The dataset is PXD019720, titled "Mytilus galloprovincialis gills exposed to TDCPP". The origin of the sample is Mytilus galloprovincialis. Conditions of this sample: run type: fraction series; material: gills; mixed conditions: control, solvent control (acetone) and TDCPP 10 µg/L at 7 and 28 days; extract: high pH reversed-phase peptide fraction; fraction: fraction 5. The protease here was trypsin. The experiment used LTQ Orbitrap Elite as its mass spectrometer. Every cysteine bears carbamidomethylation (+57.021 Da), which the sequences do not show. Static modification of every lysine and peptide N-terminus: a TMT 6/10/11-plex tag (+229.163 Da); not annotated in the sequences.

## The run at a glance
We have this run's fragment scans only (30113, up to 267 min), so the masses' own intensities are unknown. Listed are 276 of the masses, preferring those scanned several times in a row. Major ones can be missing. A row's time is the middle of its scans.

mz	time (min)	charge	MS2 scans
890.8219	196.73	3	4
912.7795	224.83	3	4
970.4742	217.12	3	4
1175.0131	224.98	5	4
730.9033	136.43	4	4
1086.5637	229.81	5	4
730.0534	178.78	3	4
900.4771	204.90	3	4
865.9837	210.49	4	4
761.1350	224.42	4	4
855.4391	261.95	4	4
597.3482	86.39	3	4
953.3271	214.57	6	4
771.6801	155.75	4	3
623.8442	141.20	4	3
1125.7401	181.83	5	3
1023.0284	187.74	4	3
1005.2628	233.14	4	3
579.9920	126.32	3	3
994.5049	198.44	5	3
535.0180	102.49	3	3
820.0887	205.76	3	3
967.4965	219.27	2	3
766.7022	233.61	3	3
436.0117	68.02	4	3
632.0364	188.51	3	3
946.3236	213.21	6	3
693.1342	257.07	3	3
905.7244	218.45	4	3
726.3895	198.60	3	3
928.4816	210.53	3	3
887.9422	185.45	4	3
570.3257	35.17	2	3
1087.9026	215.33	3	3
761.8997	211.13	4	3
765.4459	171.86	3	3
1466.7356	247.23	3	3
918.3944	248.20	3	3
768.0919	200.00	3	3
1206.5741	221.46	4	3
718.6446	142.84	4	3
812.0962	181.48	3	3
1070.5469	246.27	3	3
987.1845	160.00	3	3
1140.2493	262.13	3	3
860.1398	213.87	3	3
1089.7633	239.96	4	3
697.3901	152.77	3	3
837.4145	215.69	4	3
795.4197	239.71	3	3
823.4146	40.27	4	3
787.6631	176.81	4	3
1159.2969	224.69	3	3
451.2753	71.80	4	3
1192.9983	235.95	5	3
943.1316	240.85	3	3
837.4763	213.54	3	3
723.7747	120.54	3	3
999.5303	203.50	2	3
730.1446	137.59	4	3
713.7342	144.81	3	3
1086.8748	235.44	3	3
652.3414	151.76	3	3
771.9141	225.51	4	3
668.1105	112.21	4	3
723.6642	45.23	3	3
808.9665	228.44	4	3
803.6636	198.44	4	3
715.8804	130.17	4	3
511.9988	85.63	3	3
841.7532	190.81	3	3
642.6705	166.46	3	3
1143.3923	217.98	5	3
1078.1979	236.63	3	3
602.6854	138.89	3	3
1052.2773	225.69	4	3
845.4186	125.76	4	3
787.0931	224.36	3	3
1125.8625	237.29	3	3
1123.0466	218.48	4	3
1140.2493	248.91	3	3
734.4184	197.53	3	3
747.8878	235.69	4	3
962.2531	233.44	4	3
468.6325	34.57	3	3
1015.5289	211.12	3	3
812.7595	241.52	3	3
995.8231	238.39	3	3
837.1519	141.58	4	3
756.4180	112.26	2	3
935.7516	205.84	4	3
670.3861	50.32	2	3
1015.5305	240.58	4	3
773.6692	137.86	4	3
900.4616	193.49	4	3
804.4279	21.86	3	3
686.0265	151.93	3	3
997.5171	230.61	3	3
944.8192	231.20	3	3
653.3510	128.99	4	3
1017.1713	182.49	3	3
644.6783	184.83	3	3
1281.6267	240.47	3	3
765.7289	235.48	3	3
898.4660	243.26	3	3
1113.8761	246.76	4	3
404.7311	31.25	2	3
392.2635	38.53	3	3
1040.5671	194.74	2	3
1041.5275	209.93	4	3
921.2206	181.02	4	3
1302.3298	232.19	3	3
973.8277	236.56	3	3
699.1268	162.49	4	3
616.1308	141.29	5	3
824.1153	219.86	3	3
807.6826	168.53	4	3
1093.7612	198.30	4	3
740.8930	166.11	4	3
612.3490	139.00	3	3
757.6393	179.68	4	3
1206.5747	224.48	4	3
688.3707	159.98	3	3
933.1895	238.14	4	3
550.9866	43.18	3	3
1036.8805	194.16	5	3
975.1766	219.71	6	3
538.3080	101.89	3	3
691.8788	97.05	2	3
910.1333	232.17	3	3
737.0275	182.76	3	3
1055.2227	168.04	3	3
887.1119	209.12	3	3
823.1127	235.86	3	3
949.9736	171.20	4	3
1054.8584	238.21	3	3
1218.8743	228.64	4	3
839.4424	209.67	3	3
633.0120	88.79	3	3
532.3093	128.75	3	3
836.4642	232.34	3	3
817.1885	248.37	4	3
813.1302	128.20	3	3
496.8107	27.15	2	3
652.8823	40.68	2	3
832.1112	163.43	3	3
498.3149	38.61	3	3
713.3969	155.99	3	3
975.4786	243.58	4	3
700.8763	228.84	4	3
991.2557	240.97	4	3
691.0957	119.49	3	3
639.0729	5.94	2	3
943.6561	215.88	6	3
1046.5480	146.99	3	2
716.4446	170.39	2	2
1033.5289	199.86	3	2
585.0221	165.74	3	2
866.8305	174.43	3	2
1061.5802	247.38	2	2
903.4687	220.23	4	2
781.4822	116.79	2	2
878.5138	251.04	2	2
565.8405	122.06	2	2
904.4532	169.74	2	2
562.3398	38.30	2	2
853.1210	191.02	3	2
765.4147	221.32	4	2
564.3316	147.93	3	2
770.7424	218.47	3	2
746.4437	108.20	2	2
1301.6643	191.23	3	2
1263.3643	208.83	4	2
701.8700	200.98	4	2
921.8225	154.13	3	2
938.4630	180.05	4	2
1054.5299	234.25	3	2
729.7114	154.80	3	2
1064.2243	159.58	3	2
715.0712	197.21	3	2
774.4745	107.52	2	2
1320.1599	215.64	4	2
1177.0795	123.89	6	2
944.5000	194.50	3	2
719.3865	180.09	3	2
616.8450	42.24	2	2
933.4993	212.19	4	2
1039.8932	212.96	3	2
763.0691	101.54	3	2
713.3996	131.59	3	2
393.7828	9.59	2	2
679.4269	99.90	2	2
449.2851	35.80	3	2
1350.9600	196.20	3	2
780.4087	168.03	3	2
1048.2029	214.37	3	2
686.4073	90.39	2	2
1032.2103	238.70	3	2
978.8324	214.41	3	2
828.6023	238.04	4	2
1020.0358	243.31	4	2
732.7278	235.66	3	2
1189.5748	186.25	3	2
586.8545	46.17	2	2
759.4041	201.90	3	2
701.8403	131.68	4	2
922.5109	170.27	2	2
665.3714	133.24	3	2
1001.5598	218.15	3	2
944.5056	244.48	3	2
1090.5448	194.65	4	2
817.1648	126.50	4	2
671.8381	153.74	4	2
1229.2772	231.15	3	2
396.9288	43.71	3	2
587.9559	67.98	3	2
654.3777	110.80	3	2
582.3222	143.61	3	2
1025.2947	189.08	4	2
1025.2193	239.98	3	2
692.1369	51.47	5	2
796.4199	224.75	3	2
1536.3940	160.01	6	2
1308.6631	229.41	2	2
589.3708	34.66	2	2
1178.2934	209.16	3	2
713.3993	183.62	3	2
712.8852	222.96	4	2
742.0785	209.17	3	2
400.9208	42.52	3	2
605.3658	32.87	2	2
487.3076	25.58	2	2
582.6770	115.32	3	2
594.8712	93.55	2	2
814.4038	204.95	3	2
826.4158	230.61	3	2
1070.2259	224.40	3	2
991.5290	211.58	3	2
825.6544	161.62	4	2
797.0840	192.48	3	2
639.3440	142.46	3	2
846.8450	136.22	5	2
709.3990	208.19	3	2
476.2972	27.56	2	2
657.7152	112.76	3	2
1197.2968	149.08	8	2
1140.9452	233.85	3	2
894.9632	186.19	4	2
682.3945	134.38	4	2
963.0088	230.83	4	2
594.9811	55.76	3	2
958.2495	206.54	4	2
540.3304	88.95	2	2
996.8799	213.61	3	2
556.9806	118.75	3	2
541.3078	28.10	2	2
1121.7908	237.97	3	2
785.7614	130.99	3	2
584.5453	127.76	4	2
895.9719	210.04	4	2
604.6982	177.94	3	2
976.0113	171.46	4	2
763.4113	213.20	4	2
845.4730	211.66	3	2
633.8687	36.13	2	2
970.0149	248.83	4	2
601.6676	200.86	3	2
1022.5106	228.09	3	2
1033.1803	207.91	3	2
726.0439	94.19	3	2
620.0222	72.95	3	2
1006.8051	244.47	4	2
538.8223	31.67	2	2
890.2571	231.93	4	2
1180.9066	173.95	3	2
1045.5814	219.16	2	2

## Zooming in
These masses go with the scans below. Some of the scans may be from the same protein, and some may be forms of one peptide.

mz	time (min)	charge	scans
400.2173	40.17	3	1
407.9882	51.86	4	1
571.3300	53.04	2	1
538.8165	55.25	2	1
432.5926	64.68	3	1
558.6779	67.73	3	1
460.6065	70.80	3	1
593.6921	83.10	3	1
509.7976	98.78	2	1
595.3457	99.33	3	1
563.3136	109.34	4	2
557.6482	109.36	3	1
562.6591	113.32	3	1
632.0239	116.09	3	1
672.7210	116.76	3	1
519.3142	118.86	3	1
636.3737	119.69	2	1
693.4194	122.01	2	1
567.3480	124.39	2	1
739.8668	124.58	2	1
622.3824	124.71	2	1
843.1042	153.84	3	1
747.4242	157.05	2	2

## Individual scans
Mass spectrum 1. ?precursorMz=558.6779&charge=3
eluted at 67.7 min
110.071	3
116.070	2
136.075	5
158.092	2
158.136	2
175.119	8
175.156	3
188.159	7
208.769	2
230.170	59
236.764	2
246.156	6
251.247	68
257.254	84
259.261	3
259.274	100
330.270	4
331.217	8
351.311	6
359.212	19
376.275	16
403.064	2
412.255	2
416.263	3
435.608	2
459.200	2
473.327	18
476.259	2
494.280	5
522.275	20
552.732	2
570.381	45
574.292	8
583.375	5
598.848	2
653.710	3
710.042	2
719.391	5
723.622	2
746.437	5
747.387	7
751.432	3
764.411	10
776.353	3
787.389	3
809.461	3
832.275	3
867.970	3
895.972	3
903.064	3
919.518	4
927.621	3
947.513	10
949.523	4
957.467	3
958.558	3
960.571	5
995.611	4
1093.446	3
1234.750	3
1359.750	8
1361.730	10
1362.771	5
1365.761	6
Peak labels: 376.275 is y_1, 473.327 is y_2, 570.381 is y_3, 359.212 is b_1, 522.275 is b_2, 747.387 is b_4, 331.217 is a_1, 494.280 is a_2, 719.391 is a_4, 583.375 is int(PQK), 746.437 is int(YPQK), 136.075 is imm. Y, 230.170 is tag ion
ID: EYPQKPPK
How sure: 0.95
From: E2 ubiquitin-conjugating enzyme (MGAL_10B002787, A0A8B6FEV1)

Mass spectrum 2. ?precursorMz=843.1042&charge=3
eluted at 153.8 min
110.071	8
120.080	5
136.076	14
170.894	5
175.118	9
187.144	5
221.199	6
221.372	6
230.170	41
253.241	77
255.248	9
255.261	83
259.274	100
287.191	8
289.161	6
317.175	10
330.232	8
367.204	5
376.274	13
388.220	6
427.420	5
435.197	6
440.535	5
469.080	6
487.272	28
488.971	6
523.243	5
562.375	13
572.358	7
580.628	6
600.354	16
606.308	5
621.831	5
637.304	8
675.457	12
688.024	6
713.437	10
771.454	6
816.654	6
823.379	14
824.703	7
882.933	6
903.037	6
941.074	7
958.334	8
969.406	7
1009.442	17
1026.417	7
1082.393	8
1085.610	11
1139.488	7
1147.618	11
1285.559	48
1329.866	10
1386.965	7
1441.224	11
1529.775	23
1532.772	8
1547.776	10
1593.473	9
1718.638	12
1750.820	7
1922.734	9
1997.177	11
Peak labels: 175.118 is y_1, 289.161 is y_3, 637.304 is y_6, 823.379 is y_7, 1009.442 is y_9, 1285.559 is y_11, 287.191 is b_1, 487.272 is b_3, 600.354 is b_4, 713.437 is b_5, 435.197 is y_4-NH3, 330.232 is a_2, 572.358 is a_4, 120.080 is imm. F, 136.076 is imm. Y, 230.170 is tag ion
ID: GAEILGKDFEGEWGQYGGR
How sure: 0.99
From: Myosin VI (MGAL_10B023042, A0A8B6H0Z6)

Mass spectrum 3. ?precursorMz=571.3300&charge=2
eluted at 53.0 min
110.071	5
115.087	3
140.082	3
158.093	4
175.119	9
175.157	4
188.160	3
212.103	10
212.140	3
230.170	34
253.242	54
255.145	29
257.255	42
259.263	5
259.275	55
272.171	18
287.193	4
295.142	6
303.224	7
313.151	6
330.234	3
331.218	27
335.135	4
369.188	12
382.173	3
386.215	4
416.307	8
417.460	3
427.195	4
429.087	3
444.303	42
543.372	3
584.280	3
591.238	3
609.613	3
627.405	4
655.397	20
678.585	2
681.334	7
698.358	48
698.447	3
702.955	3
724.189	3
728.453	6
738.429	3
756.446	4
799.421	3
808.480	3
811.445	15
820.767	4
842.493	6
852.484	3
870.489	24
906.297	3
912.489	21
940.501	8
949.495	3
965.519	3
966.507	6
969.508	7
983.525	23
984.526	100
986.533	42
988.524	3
Peak labels: 175.119 is y_1, 272.171 is y_2, 386.215 is y_3, 698.358 is y_6, 811.445 is y_7, 331.218 is b_1, 444.303 is b_2, 655.397 is b_4, 756.446 is b_5, 870.489 is b_6, 158.093 is y_1-NH3, 255.145 is y_2-NH3, 369.188 is y_3-NH3, 584.280 is y_5-NH3, 681.334 is y_6-NH3, 738.429 is b_5-H2O, 852.484 is b_6-H2O, 303.224 is a_1, 416.307 is a_2, 627.405 is a_4, 728.453 is a_5, 842.493 is a_6, 295.142 is int(PNT-H2O), 313.151 is int(PNT), 427.195 is int(PNTN), 230.170 is tag ion
ID: TLPNTNPR
How sure: 0.99
From: Nesprin-1 (MGAL_10B088968, A0A8B6F2T3)

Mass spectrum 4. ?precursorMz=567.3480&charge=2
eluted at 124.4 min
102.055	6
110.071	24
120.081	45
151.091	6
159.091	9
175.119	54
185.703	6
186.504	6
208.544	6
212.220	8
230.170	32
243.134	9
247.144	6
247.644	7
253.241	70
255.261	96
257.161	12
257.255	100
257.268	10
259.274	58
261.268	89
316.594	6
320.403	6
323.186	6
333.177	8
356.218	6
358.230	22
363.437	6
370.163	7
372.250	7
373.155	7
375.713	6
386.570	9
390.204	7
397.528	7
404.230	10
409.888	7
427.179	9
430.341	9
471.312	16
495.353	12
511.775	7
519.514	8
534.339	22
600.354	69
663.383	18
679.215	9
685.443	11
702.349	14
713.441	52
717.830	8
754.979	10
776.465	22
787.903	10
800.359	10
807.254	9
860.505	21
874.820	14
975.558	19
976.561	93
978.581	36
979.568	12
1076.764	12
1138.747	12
Peak labels: 175.119 is y_1, 534.339 is y_4, 663.383 is y_5, 776.465 is y_6, 358.230 is b_1, 471.312 is b_2, 600.354 is b_3, 713.441 is b_4, 860.505 is b_5, 257.161 is y_2-NH3, 404.230 is y_3-NH3, 323.186 is y_5-H2O++, 685.443 is a_4, 356.218 is int(IEI), 390.204 is int(EIF), 102.055 is imm. E, 120.081 is imm. F, 230.170 is tag ion
ID: QIEIFVR
How sure: 0.99
From: Fucolectin tachylectin-4 pentraxin-1 domain-containing protein (MGAL_10B060981, A0A8B6EZN7)

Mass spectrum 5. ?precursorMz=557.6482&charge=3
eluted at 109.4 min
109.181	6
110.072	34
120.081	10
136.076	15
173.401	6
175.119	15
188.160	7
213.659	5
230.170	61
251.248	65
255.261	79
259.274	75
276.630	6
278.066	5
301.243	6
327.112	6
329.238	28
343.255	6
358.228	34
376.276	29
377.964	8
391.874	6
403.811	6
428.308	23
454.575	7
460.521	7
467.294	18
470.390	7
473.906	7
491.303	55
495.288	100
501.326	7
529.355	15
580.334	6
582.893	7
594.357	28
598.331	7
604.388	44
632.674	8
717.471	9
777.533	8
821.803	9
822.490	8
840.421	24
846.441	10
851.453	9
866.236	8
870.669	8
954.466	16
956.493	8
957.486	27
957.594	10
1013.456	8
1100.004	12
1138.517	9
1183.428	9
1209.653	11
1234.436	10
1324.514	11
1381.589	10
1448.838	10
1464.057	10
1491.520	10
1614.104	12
Peak labels: 376.276 is y_1, 491.303 is y_2, 604.388 is y_3, 717.471 is y_4, 358.228 is b_1, 495.288 is b_2, 594.357 is b_3, 840.421 is b_5, 954.466 is b_6, 467.294 is a_2, 110.072 is imm. H, 230.170 is tag ion
ID: QHVMDNLLDK
How sure: 0.99
From: Nesprin-1 (MGAL_10B088968, A0A8B6F2T3)

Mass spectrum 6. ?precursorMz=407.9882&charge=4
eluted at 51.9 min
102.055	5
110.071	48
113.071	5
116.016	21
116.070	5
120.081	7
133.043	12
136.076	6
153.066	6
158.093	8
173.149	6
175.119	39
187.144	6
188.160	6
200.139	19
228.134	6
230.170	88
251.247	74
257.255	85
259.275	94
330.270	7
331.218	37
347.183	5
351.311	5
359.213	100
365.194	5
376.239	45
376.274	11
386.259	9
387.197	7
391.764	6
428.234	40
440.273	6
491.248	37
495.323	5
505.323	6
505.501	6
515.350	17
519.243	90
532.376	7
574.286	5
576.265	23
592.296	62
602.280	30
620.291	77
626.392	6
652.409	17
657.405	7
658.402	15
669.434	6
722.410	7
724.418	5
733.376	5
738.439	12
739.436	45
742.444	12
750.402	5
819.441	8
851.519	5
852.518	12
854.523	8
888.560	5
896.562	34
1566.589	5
Peak labels: 175.119 is y_1, 532.376 is y_2, 669.434 is y_3, 391.764 is y_4++, 896.562 is y_5, 505.323 is y_6++, 359.213 is b_1, 519.243 is b_2, 620.291 is b_3, 733.376 is b_4, 158.093 is y_1-NH3, 515.350 is y_2-NH3, 652.409 is y_3-NH3, 440.273 is y_5-NH3++, 602.280 is b_3-H2O, 331.218 is a_1, 491.248 is a_2, 592.296 is a_3, 200.139 is int(IN-CO), 228.134 is int(IN), 365.194 is int(NIH), 495.323 is int(HK), 102.055 is imm. E, 110.071 is imm. H, 133.043 is imm. C(cam), 230.170 is tag ion
ID: ECTINIHKR
How sure: 0.99
From: Large ribosomal subunit protein eL31 (MGAL_10B053997, A0A8B6G8H6)

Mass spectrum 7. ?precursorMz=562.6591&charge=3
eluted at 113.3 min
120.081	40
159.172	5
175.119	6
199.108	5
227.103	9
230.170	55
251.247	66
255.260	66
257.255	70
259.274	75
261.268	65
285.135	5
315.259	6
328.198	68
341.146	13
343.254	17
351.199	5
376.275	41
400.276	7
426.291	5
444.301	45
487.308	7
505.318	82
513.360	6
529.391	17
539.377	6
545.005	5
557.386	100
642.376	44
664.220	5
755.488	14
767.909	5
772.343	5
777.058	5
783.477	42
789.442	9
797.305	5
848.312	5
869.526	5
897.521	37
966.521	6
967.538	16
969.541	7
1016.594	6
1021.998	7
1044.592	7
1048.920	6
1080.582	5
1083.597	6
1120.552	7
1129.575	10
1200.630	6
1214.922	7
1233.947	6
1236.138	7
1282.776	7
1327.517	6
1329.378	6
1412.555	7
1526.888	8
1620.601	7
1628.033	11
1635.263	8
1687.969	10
Peak labels: 376.275 is y_1, 505.318 is y_2, 642.376 is y_3, 789.442 is y_4, 1129.575 is y_7, 343.254 is b_1, 444.301 is b_2, 557.386 is b_3, 783.477 is b_5, 897.521 is b_6, 1044.592 is b_7, 487.308 is y_2-H2O, 426.291 is b_2-H2O, 539.377 is b_3-H2O, 315.259 is a_1, 529.391 is a_3, 755.488 is a_5, 869.526 is a_6, 1016.594 is a_7, 199.108 is int(PE-CO), 227.103 is int(PE), 285.135 is int(FH), 341.146 is int(PEN), 120.081 is imm. F, 230.170 is tag ion
ID: LTLPENFHEK
How sure: 0.99
From: BTB domain-containing protein (MGAL_10B046751, A0A8B6D188)

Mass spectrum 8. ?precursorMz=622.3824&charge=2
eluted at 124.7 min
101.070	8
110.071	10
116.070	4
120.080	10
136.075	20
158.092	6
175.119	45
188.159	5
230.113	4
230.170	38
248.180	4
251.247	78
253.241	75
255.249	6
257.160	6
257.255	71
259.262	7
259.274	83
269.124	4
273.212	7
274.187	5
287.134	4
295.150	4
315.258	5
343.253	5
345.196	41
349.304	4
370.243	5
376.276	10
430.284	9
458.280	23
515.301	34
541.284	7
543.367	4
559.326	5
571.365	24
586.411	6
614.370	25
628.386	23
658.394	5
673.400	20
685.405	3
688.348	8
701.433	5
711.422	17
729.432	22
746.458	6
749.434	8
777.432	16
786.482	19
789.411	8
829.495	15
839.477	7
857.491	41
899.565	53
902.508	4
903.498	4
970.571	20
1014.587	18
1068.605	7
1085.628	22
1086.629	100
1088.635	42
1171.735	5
Peak labels: 175.119 is y_1, 274.187 is y_2, 673.400 is y_6, 786.482 is y_7, 899.565 is y_8, 345.196 is b_1, 458.280 is b_2, 571.365 is b_3, 628.386 is b_4, 729.432 is b_5, 857.491 is b_6, 970.571 is b_7, 158.092 is y_1-NH3, 257.160 is y_2-NH3, 370.243 is y_3-NH3, 711.422 is b_5-H2O, 839.477 is b_6-H2O, 430.284 is a_2, 543.367 is a_3, 701.433 is a_5, 829.495 is a_6, 269.124 is int(GTQ-H2O), 287.134 is int(GTQ), 101.070 is imm. Q, 230.170 is tag ion
ID: DILGTQLVR
How sure: 0.99
From: Cilia- and flagella-associated protein 58 central coiled coil domain-containing protein (MGAL_10B051439, A0A8B6DNA9)

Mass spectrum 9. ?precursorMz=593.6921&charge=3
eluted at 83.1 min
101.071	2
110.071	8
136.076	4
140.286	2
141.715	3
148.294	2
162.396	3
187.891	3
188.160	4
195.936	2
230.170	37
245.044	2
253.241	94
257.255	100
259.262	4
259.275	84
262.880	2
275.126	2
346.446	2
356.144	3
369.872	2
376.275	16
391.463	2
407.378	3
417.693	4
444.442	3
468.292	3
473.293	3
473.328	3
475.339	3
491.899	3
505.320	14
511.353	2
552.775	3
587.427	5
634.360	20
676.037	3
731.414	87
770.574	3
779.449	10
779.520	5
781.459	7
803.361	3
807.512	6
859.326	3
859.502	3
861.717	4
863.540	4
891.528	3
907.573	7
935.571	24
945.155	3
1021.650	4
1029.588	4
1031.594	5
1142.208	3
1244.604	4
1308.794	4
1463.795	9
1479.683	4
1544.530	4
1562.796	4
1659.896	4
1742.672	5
Peak labels: 376.275 is y_1, 505.320 is y_2, 634.360 is y_3, 731.414 is y_4, 587.427 is b_1, 807.512 is b_3, 935.571 is b_4, 468.292 is b_4++, 779.520 is a_3, 907.573 is a_4, 356.144 is int(PEE), 101.071 is imm. Q, 136.076 is imm. Y, 230.170 is tag ion
ID: KGYQIPEEK
How sure: 0.99
From: Oxaloacetate tautomerase FAHD1, mitochondrial (MGAL_10B071490, A0A8B6D5D2)

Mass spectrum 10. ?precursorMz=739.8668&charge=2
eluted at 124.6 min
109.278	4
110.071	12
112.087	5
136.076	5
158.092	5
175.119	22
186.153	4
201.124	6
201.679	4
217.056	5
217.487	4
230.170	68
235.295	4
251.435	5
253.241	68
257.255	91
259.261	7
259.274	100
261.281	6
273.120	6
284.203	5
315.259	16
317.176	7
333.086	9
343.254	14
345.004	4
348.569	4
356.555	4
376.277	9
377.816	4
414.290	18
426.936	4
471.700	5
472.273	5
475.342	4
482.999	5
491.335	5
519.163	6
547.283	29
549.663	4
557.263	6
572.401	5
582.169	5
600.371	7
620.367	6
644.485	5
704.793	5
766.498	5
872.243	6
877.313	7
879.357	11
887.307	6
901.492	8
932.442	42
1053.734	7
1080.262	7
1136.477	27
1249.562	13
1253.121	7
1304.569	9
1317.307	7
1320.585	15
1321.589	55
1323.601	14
Peak labels: 175.119 is y_1, 547.283 is y_5, 879.357 is y_8, 1136.477 is y_10, 343.254 is b_1, 414.290 is b_2, 600.371 is b_3, 932.442 is b_6, 158.092 is y_1-NH3, 273.120 is y_2-NH3, 315.259 is a_1, 333.086 is int(CGD), 519.163 is int(WCGD), 112.087 is imm. R-NH3, 230.170 is tag ion
ID: LAWCGDISGDR
How sure: 0.98
From: Nesprin-1 (MGAL_10B088968, A0A8B6F2T3)

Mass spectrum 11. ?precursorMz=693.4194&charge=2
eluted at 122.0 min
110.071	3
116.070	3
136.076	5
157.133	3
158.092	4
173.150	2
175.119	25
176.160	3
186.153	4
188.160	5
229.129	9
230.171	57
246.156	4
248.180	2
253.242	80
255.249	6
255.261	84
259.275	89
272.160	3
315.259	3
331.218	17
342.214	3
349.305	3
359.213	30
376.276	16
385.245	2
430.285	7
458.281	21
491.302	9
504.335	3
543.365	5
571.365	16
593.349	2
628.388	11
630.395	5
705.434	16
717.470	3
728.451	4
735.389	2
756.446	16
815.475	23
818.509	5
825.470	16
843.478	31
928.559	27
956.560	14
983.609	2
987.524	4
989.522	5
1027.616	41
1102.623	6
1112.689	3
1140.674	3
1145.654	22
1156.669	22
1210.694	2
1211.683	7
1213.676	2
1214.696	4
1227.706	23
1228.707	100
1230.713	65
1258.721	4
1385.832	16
Peak labels: 175.119 is y_1, 246.156 is y_2, 543.365 is y_5, 630.395 is y_6, 815.475 is y_8, 928.559 is y_9, 359.213 is b_1, 458.281 is b_2, 571.365 is b_3, 628.388 is b_4, 756.446 is b_5, 843.478 is b_6, 956.560 is b_7, 1140.674 is b_9, 158.092 is y_1-NH3, 229.129 is y_2-NH3, 342.214 is y_3-NH3, 825.470 is b_6-H2O, 331.218 is a_1, 728.451 is a_5, 1112.689 is a_9, 1385.832 is precursor, 272.160 is int(SLA), 385.245 is int(SLAI), 230.171 is tag ion
ID: EVLGQSLAIAR
How sure: 0.99
From: Prostaglandin-H2 D-isomerase / glutathione transferase (MGAL_10B073518, A0A8B6DIX4)

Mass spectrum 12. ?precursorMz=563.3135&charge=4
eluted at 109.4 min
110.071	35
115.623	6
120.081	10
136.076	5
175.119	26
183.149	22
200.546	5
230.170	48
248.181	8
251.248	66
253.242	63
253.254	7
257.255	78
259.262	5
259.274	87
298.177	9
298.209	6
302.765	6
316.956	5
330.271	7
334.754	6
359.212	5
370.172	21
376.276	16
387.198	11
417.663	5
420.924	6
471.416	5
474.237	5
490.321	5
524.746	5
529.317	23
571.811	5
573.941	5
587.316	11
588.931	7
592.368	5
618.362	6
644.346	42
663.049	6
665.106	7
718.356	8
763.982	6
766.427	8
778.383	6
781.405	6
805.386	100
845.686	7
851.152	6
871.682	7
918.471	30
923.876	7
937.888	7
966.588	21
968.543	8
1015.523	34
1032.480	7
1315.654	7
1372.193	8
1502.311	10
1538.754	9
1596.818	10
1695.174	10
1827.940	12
Peak labels: 175.119 is y_1, 387.198 is y_3, 587.316 is y_5, 718.356 is y_6, 805.386 is y_7, 918.471 is y_8, 1015.523 is y_9, 529.317 is b_3, 644.346 is b_4, 618.362 is b_7++, 370.172 is y_3-NH3, 298.177 is int(PIS), 110.071 is imm. H, 230.170 is tag ion
ID: ALDDKPHPISMSLPDR
How sure: 0.99
From: NAD(P)H oxidase (H2O2-forming) (MGAL_10B003361, A0A8B6EV54)

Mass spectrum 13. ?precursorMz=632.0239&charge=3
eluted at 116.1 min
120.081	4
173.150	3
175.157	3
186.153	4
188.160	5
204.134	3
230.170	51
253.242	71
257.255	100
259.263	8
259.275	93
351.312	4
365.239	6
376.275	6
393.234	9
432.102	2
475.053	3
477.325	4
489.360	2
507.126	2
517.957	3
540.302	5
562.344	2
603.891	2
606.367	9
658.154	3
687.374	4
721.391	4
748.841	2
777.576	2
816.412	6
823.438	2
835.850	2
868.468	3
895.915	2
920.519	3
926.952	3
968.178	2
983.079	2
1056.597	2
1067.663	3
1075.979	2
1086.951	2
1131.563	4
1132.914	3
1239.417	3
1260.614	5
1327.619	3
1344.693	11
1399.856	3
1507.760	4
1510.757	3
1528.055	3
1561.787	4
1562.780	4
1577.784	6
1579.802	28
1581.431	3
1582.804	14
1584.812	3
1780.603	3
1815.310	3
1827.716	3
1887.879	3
Peak labels: 376.275 is y_1, 477.325 is y_2, 606.367 is y_3, 721.391 is y_4, 393.234 is b_1, 540.302 is b_2, 687.374 is b_3, 816.412 is b_4, 365.239 is a_1, 120.081 is imm. F, 230.170 is tag ion
ID: YFFEKDETK
How sure: 0.90
From: a variant or close relative of Prostaglandin-H2 D-isomerase / glutathione transferase (MGAL_10B038713, A0A8B6HD59)

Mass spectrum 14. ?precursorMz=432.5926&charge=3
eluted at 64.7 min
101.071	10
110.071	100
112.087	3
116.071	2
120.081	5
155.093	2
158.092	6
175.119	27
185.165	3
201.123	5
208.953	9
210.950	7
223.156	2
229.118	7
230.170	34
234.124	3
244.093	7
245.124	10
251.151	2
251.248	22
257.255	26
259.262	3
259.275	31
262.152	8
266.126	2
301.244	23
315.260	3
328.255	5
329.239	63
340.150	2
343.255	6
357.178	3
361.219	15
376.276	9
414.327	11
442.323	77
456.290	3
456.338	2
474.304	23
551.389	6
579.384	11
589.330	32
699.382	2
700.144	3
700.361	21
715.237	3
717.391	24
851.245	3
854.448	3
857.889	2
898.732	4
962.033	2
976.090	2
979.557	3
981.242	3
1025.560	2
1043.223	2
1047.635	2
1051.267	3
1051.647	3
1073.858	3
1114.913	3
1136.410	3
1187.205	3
Peak labels: 175.119 is y_1, 262.152 is y_2, 361.219 is y_3, 474.304 is y_4, 589.330 is y_5, 717.391 is y_6, 854.448 is y_7, 329.239 is b_1, 442.323 is b_2, 579.384 is b_3, 158.092 is y_1-NH3, 245.124 is y_2-NH3, 456.290 is y_4-H2O, 699.382 is y_6-H2O, 700.361 is y_6-NH3, 301.244 is a_1, 414.327 is a_2, 551.389 is a_3, 201.123 is int(DI-CO), 223.156 is int(LH-CO), 229.118 is int(DI), 244.093 is int(QD), 251.151 is int(LH), 266.126 is int(HQ), 357.178 is int(QDI), 101.071 is imm. Q, 110.071 is imm. H, 112.087 is imm. R-NH3, 230.170 is tag ion
ID: VLHQDIVSR
How sure: 0.99
From: Nesprin-1 (MGAL_10B088968, A0A8B6F2T3)

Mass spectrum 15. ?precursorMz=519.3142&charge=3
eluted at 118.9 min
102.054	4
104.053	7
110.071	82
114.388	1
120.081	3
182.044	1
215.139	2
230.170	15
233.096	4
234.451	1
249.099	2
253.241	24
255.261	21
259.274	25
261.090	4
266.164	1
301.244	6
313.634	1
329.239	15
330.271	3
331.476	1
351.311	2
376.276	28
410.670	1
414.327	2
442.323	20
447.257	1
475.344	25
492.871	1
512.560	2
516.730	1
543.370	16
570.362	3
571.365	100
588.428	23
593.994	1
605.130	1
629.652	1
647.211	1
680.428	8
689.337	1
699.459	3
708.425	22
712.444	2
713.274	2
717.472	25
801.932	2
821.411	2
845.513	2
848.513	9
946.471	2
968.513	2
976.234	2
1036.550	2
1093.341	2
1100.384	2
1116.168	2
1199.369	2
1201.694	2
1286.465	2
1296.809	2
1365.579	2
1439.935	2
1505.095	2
Peak labels: 376.276 is y_1, 475.344 is y_2, 588.428 is y_3, 717.472 is y_4, 848.513 is y_5, 329.239 is b_1, 442.323 is b_2, 571.365 is b_3, 708.425 is b_4, 968.513 is b_6, 699.459 is y_4-H2O, 301.244 is a_1, 414.327 is a_2, 543.370 is a_3, 680.428 is a_4, 233.096 is int(ME-CO), 261.090 is int(ME), 102.054 is imm. E, 104.053 is imm. M, 110.071 is imm. H, 230.170 is tag ion
ID: VLEHMELVK
How sure: 0.99
From: Cilia- and flagella-associated protein 58 central coiled coil domain-containing protein (MGAL_10B051439, A0A8B6DNA9)

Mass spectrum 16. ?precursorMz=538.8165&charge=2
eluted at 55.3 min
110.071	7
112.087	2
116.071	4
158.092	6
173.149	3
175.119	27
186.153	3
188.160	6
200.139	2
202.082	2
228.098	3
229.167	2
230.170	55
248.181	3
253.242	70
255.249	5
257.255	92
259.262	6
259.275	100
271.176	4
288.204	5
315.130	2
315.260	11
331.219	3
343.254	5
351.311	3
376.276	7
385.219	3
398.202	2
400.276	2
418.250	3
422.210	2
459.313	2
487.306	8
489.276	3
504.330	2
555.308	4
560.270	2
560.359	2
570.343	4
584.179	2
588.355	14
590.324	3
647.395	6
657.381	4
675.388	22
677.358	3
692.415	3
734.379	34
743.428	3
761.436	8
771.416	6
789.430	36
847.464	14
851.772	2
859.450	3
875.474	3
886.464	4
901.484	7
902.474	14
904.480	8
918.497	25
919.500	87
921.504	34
Peak labels: 175.119 is y_1, 288.204 is y_2, 489.276 is y_4, 590.324 is y_5, 677.358 is y_6, 734.379 is y_7, 343.254 is b_1, 400.276 is b_2, 487.306 is b_3, 588.355 is b_4, 675.388 is b_5, 789.430 is b_6, 158.092 is y_1-NH3, 271.176 is y_2-NH3, 385.219 is y_3-NH3, 570.343 is b_4-H2O, 657.381 is b_5-H2O, 771.416 is b_6-H2O, 315.260 is a_1, 459.313 is a_3, 560.359 is a_4, 647.395 is a_5, 761.436 is a_6, 112.087 is imm. R-NH3, 230.170 is tag ion
ID: IGSTSNIR
How sure: 0.99
From: protein-glutamine gamma-glutamyltransferase (MGAL_10B019005, A0A8B6HHP6)

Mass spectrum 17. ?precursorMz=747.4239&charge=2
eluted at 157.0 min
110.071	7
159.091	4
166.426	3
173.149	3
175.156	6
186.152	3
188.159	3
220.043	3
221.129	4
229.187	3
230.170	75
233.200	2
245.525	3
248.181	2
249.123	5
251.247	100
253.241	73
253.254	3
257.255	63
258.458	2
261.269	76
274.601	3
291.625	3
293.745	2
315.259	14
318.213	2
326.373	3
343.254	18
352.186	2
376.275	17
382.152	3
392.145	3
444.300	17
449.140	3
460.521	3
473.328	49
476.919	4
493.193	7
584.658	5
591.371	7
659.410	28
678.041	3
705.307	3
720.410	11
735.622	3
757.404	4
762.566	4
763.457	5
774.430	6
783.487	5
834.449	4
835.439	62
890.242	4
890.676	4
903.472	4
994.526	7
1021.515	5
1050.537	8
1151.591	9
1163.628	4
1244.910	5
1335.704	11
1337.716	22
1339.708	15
Peak labels: 376.275 is y_1, 473.328 is y_2, 659.410 is y_3, 774.430 is y_4, 903.472 is y_5, 1050.537 is y_6, 1151.591 is y_7, 343.254 is b_1, 444.300 is b_2, 591.371 is b_3, 720.410 is b_4, 835.439 is b_5, 1021.515 is b_6, 757.404 is y_4-NH3, 315.259 is a_1, 392.145 is int(FED), 493.193 is int(TFED), 159.091 is imm. W, 230.170 is tag ion
ID: ITFEDWPK
How sure: 0.99
From: a variant or close relative of Prostaglandin-H2 D-isomerase / glutathione transferase (MGAL_10B073518, A0A8B6DIX4)

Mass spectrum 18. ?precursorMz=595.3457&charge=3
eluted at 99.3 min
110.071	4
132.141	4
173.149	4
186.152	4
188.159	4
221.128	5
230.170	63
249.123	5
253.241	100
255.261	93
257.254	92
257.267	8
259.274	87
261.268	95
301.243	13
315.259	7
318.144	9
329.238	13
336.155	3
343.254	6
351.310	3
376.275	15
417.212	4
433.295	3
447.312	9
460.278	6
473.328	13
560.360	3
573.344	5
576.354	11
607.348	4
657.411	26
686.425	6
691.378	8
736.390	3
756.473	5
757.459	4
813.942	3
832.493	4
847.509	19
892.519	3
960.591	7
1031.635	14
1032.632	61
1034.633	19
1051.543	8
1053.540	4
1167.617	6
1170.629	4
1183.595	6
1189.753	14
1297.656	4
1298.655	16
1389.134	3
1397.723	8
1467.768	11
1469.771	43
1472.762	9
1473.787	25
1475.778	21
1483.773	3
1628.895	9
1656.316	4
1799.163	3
Peak labels: 376.275 is y_1, 447.312 is y_2, 576.354 is y_3, 691.378 is y_4, 329.238 is b_1, 460.278 is b_2, 607.348 is b_3, 736.390 is b_4, 301.243 is a_1, 892.519 is precursor++, 230.170 is tag ion
ID: VMFEKDEAK
How sure: 0.90
From: Prostaglandin-H2 D-isomerase / glutathione transferase (MGAL_10B073518, A0A8B6DIX4)

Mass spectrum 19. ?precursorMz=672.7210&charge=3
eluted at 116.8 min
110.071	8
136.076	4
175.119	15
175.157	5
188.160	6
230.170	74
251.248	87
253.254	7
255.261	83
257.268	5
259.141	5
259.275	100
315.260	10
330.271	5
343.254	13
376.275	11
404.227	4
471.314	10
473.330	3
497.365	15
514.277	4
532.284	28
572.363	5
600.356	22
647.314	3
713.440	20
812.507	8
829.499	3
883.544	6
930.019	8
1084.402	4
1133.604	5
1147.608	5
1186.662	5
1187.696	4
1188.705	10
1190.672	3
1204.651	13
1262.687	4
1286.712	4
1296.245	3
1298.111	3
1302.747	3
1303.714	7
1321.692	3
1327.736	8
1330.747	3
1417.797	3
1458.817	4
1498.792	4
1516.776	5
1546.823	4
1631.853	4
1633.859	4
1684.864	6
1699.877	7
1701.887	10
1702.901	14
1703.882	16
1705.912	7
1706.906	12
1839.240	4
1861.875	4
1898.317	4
Peak labels: 175.119 is y_1, 404.227 is y_4, 532.284 is y_5, 647.314 is y_6, 1133.604 is y_8, 1204.651 is y_9, 1303.714 is y_10, 343.254 is b_1, 471.314 is b_2, 600.356 is b_3, 713.440 is b_4, 812.507 is b_5, 883.544 is b_6, 259.141 is y_2-NH3, 514.277 is y_5-H2O, 315.260 is a_1, 572.363 is a_3, 230.170 is tag ion
ID: LQELVAEKDQGATR
How sure: 0.99
From: Nesprin-1 (MGAL_10B088968, A0A8B6F2T3)

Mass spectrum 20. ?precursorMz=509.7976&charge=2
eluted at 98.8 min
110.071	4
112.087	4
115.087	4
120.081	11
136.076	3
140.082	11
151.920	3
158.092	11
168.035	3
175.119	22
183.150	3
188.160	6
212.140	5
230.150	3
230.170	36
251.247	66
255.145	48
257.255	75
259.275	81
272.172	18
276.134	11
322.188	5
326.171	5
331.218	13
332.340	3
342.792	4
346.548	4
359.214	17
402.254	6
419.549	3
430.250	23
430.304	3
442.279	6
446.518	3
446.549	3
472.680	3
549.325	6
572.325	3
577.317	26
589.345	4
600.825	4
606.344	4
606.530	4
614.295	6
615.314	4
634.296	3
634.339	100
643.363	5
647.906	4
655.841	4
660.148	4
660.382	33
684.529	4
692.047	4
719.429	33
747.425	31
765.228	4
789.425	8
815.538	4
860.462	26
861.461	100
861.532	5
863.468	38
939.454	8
Peak labels: 175.119 is y_1, 272.172 is y_2, 442.279 is y_4, 589.345 is y_5, 660.382 is y_6, 359.214 is b_1, 430.250 is b_2, 577.317 is b_3, 634.339 is b_4, 747.425 is b_5, 158.092 is y_1-NH3, 255.145 is y_2-NH3, 572.325 is y_5-NH3, 331.218 is a_1, 402.254 is a_2, 549.325 is a_3, 606.344 is a_4, 719.429 is a_5, 276.134 is int(AFG), 112.087 is imm. R-NH3, 120.081 is imm. F, 230.170 is tag ion
ID: EAFGLPR
How sure: 0.99
From: NAD(P)H oxidase (H2O2-forming) (MGAL_10B003361, A0A8B6EV54)

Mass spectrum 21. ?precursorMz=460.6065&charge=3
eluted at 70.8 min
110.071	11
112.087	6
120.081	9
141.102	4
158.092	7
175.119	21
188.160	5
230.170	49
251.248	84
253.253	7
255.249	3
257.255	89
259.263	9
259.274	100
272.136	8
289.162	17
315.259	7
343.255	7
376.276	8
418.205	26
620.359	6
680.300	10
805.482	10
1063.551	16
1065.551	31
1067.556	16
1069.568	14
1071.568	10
Peak labels: 175.119 is y_1, 289.162 is y_2, 418.205 is y_3, 680.300 is y_5, 343.255 is b_1, 158.092 is y_1-NH3, 272.136 is y_2-NH3, 315.259 is a_1, 112.087 is imm. R-NH3, 120.081 is imm. F, 230.170 is tag ion
ID: IKFDENR
How sure: 0.99
From: NAD(P)H oxidase (H2O2-forming) (MGAL_10B003361, A0A8B6EV54)

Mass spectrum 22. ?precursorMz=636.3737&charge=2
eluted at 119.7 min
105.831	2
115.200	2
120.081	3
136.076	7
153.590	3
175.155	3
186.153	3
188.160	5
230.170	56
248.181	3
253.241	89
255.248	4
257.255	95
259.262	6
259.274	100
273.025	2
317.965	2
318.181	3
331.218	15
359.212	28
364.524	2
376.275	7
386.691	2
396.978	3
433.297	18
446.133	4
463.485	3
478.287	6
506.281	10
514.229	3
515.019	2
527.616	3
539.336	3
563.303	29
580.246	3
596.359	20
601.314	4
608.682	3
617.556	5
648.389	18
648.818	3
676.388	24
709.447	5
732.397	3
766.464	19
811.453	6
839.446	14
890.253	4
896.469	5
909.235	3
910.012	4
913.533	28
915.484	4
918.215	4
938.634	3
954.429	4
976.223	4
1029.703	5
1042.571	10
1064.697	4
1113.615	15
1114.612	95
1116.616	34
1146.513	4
Peak labels: 376.275 is y_1, 433.297 is y_2, 596.359 is y_3, 709.447 is y_4, 766.464 is y_5, 913.533 is y_6, 359.212 is b_1, 506.281 is b_2, 563.303 is b_3, 676.388 is b_4, 839.446 is b_5, 896.469 is b_6, 331.218 is a_1, 478.287 is a_2, 648.389 is a_4, 811.453 is a_5, 318.181 is int(FGL), 120.081 is imm. F, 136.076 is imm. Y, 230.170 is tag ion
ID: EFGLYGK
How sure: 0.99
From: Prostaglandin-H2 D-isomerase / glutathione transferase (MGAL_10B038713, A0A8B6HD59)

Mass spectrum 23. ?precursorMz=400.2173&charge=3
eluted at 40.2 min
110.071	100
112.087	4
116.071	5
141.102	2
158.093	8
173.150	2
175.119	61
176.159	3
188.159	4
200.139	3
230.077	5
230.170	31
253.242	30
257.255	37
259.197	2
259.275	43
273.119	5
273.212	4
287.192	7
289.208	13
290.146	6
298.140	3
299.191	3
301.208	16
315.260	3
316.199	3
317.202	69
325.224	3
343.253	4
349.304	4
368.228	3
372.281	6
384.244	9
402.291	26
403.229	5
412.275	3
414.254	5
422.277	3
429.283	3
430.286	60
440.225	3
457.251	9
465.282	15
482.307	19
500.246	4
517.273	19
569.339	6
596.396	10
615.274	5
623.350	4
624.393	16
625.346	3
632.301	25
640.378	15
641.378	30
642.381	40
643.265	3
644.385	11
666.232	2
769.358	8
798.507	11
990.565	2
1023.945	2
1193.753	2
Peak labels: 175.119 is y_1, 290.146 is y_2, 403.229 is y_3, 517.273 is y_4, 632.301 is y_5, 769.358 is y_6, 317.202 is b_1, 430.286 is b_2, 158.093 is y_1-NH3, 273.119 is y_2-NH3, 500.246 is y_4-NH3, 615.274 is y_5-NH3, 412.275 is b_2-H2O, 289.208 is a_1, 402.291 is a_2, 230.077 is int(DN), 110.071 is imm. H, 112.087 is imm. R-NH3, 230.170 is tag ion
ID: SLHDNLDR
How sure: 0.99
From: Nesprin-1 (MGAL_10B088968, A0A8B6F2T3)

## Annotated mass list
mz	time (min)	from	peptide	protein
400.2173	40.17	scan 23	SLHDNLDR	Nesprin-1 (A0A8B6F2T3)
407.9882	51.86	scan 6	ECTINIHKR	Large ribosomal subunit protein eL31 (A0A8B6G8H6)
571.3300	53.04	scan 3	TLPNTNPR	Nesprin-1 (A0A8B6F2T3)
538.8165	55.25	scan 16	IGSTSNIR	protein-glutamine gamma-glutamyltransferase (A0A8B6HHP6)
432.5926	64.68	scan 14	VLHQDIVSR	Nesprin-1 (A0A8B6F2T3)
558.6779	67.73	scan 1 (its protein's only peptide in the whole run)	EYPQKPPK	E2 ubiquitin-conjugating enzyme (A0A8B6FEV1) (rests on one peptide)
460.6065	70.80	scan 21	IKFDENR	NAD(P)H oxidase (H2O2-forming) (A0A8B6EV54)
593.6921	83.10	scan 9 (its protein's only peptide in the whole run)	KGYQIPEEK	Oxaloacetate tautomerase FAHD1, mitochondrial (A0A8B6D5D2) (rests on one peptide)
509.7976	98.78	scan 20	EAFGLPR	NAD(P)H oxidase (H2O2-forming) (A0A8B6EV54)
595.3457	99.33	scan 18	VMFEKDEAK	Prostaglandin-H2 D-isomerase / glutathione transferase (A0A8B6DIX4)
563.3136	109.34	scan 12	ALDDKPHPISMSLPDR	NAD(P)H oxidase (H2O2-forming) (A0A8B6EV54)
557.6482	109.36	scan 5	QHVMDNLLDK	Nesprin-1 (A0A8B6F2T3)
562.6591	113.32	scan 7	LTLPENFHEK	BTB domain-containing protein (A0A8B6D188)
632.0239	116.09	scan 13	YFFEKDETK	a variant or close relative of Prostaglandin-H2 D-isomerase / glutathione transferase (A0A8B6HD59)
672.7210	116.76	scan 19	LQELVAEKDQGATR	Nesprin-1 (A0A8B6F2T3)
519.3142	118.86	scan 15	VLEHMELVK	Cilia- and flagella-associated protein 58 central coiled coil domain-containing protein (A0A8B6DNA9)
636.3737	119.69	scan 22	EFGLYGK	Prostaglandin-H2 D-isomerase / glutathione transferase (A0A8B6HD59)
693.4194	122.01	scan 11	EVLGQSLAIAR	Prostaglandin-H2 D-isomerase / glutathione transferase (A0A8B6DIX4)
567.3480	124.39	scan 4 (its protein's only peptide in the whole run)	QIEIFVR	Fucolectin tachylectin-4 pentraxin-1 domain-containing protein (A0A8B6EZN7) (rests on one peptide)
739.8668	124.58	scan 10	LAWCGDISGDR	Nesprin-1 (A0A8B6F2T3)
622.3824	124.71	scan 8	DILGTQLVR	Cilia- and flagella-associated protein 58 central coiled coil domain-containing protein (A0A8B6DNA9)
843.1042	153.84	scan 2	GAEILGKDFEGEWGQYGGR	Myosin VI (A0A8B6H0Z6)
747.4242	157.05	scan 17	ITFEDWPK	a variant or close relative of Prostaglandin-H2 D-isomerase / glutathione transferase (A0A8B6DIX4)

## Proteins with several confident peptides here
- Scans 3, 5, 10, 14, 19 and 23: 6 peptides of Nesprin-1 (MGAL_10B088968, A0A8B6F2T3). These scans cover residues 86-96, 744-757, 855-873, 1444-1451 and 2669-2676 of its 3531 residues.
- Scans 8 and 15: 2 peptides of Cilia- and flagella-associated protein 58 central coiled coil domain-containing protein (MGAL_10B051439, A0A8B6DNA9). These scans cover residues 457-465 and 612-620 of its 876 residues.
- Scans 11, 17 and 18: 3 peptides of Prostaglandin-H2 D-isomerase / glutathione transferase (MGAL_10B073518, A0A8B6DIX4) or of its close relatives.
- Scans 12, 20 and 21: 3 peptides of NAD(P)H oxidase (H2O2-forming) (MGAL_10B003361, A0A8B6EV54). These scans cover residues 191-206, 466-472 and 718-724 of its 1497 residues.
- Scans 13 and 22: 2 peptides of Prostaglandin-H2 D-isomerase / glutathione transferase (MGAL_10B038713, A0A8B6HD59) or of its close relatives.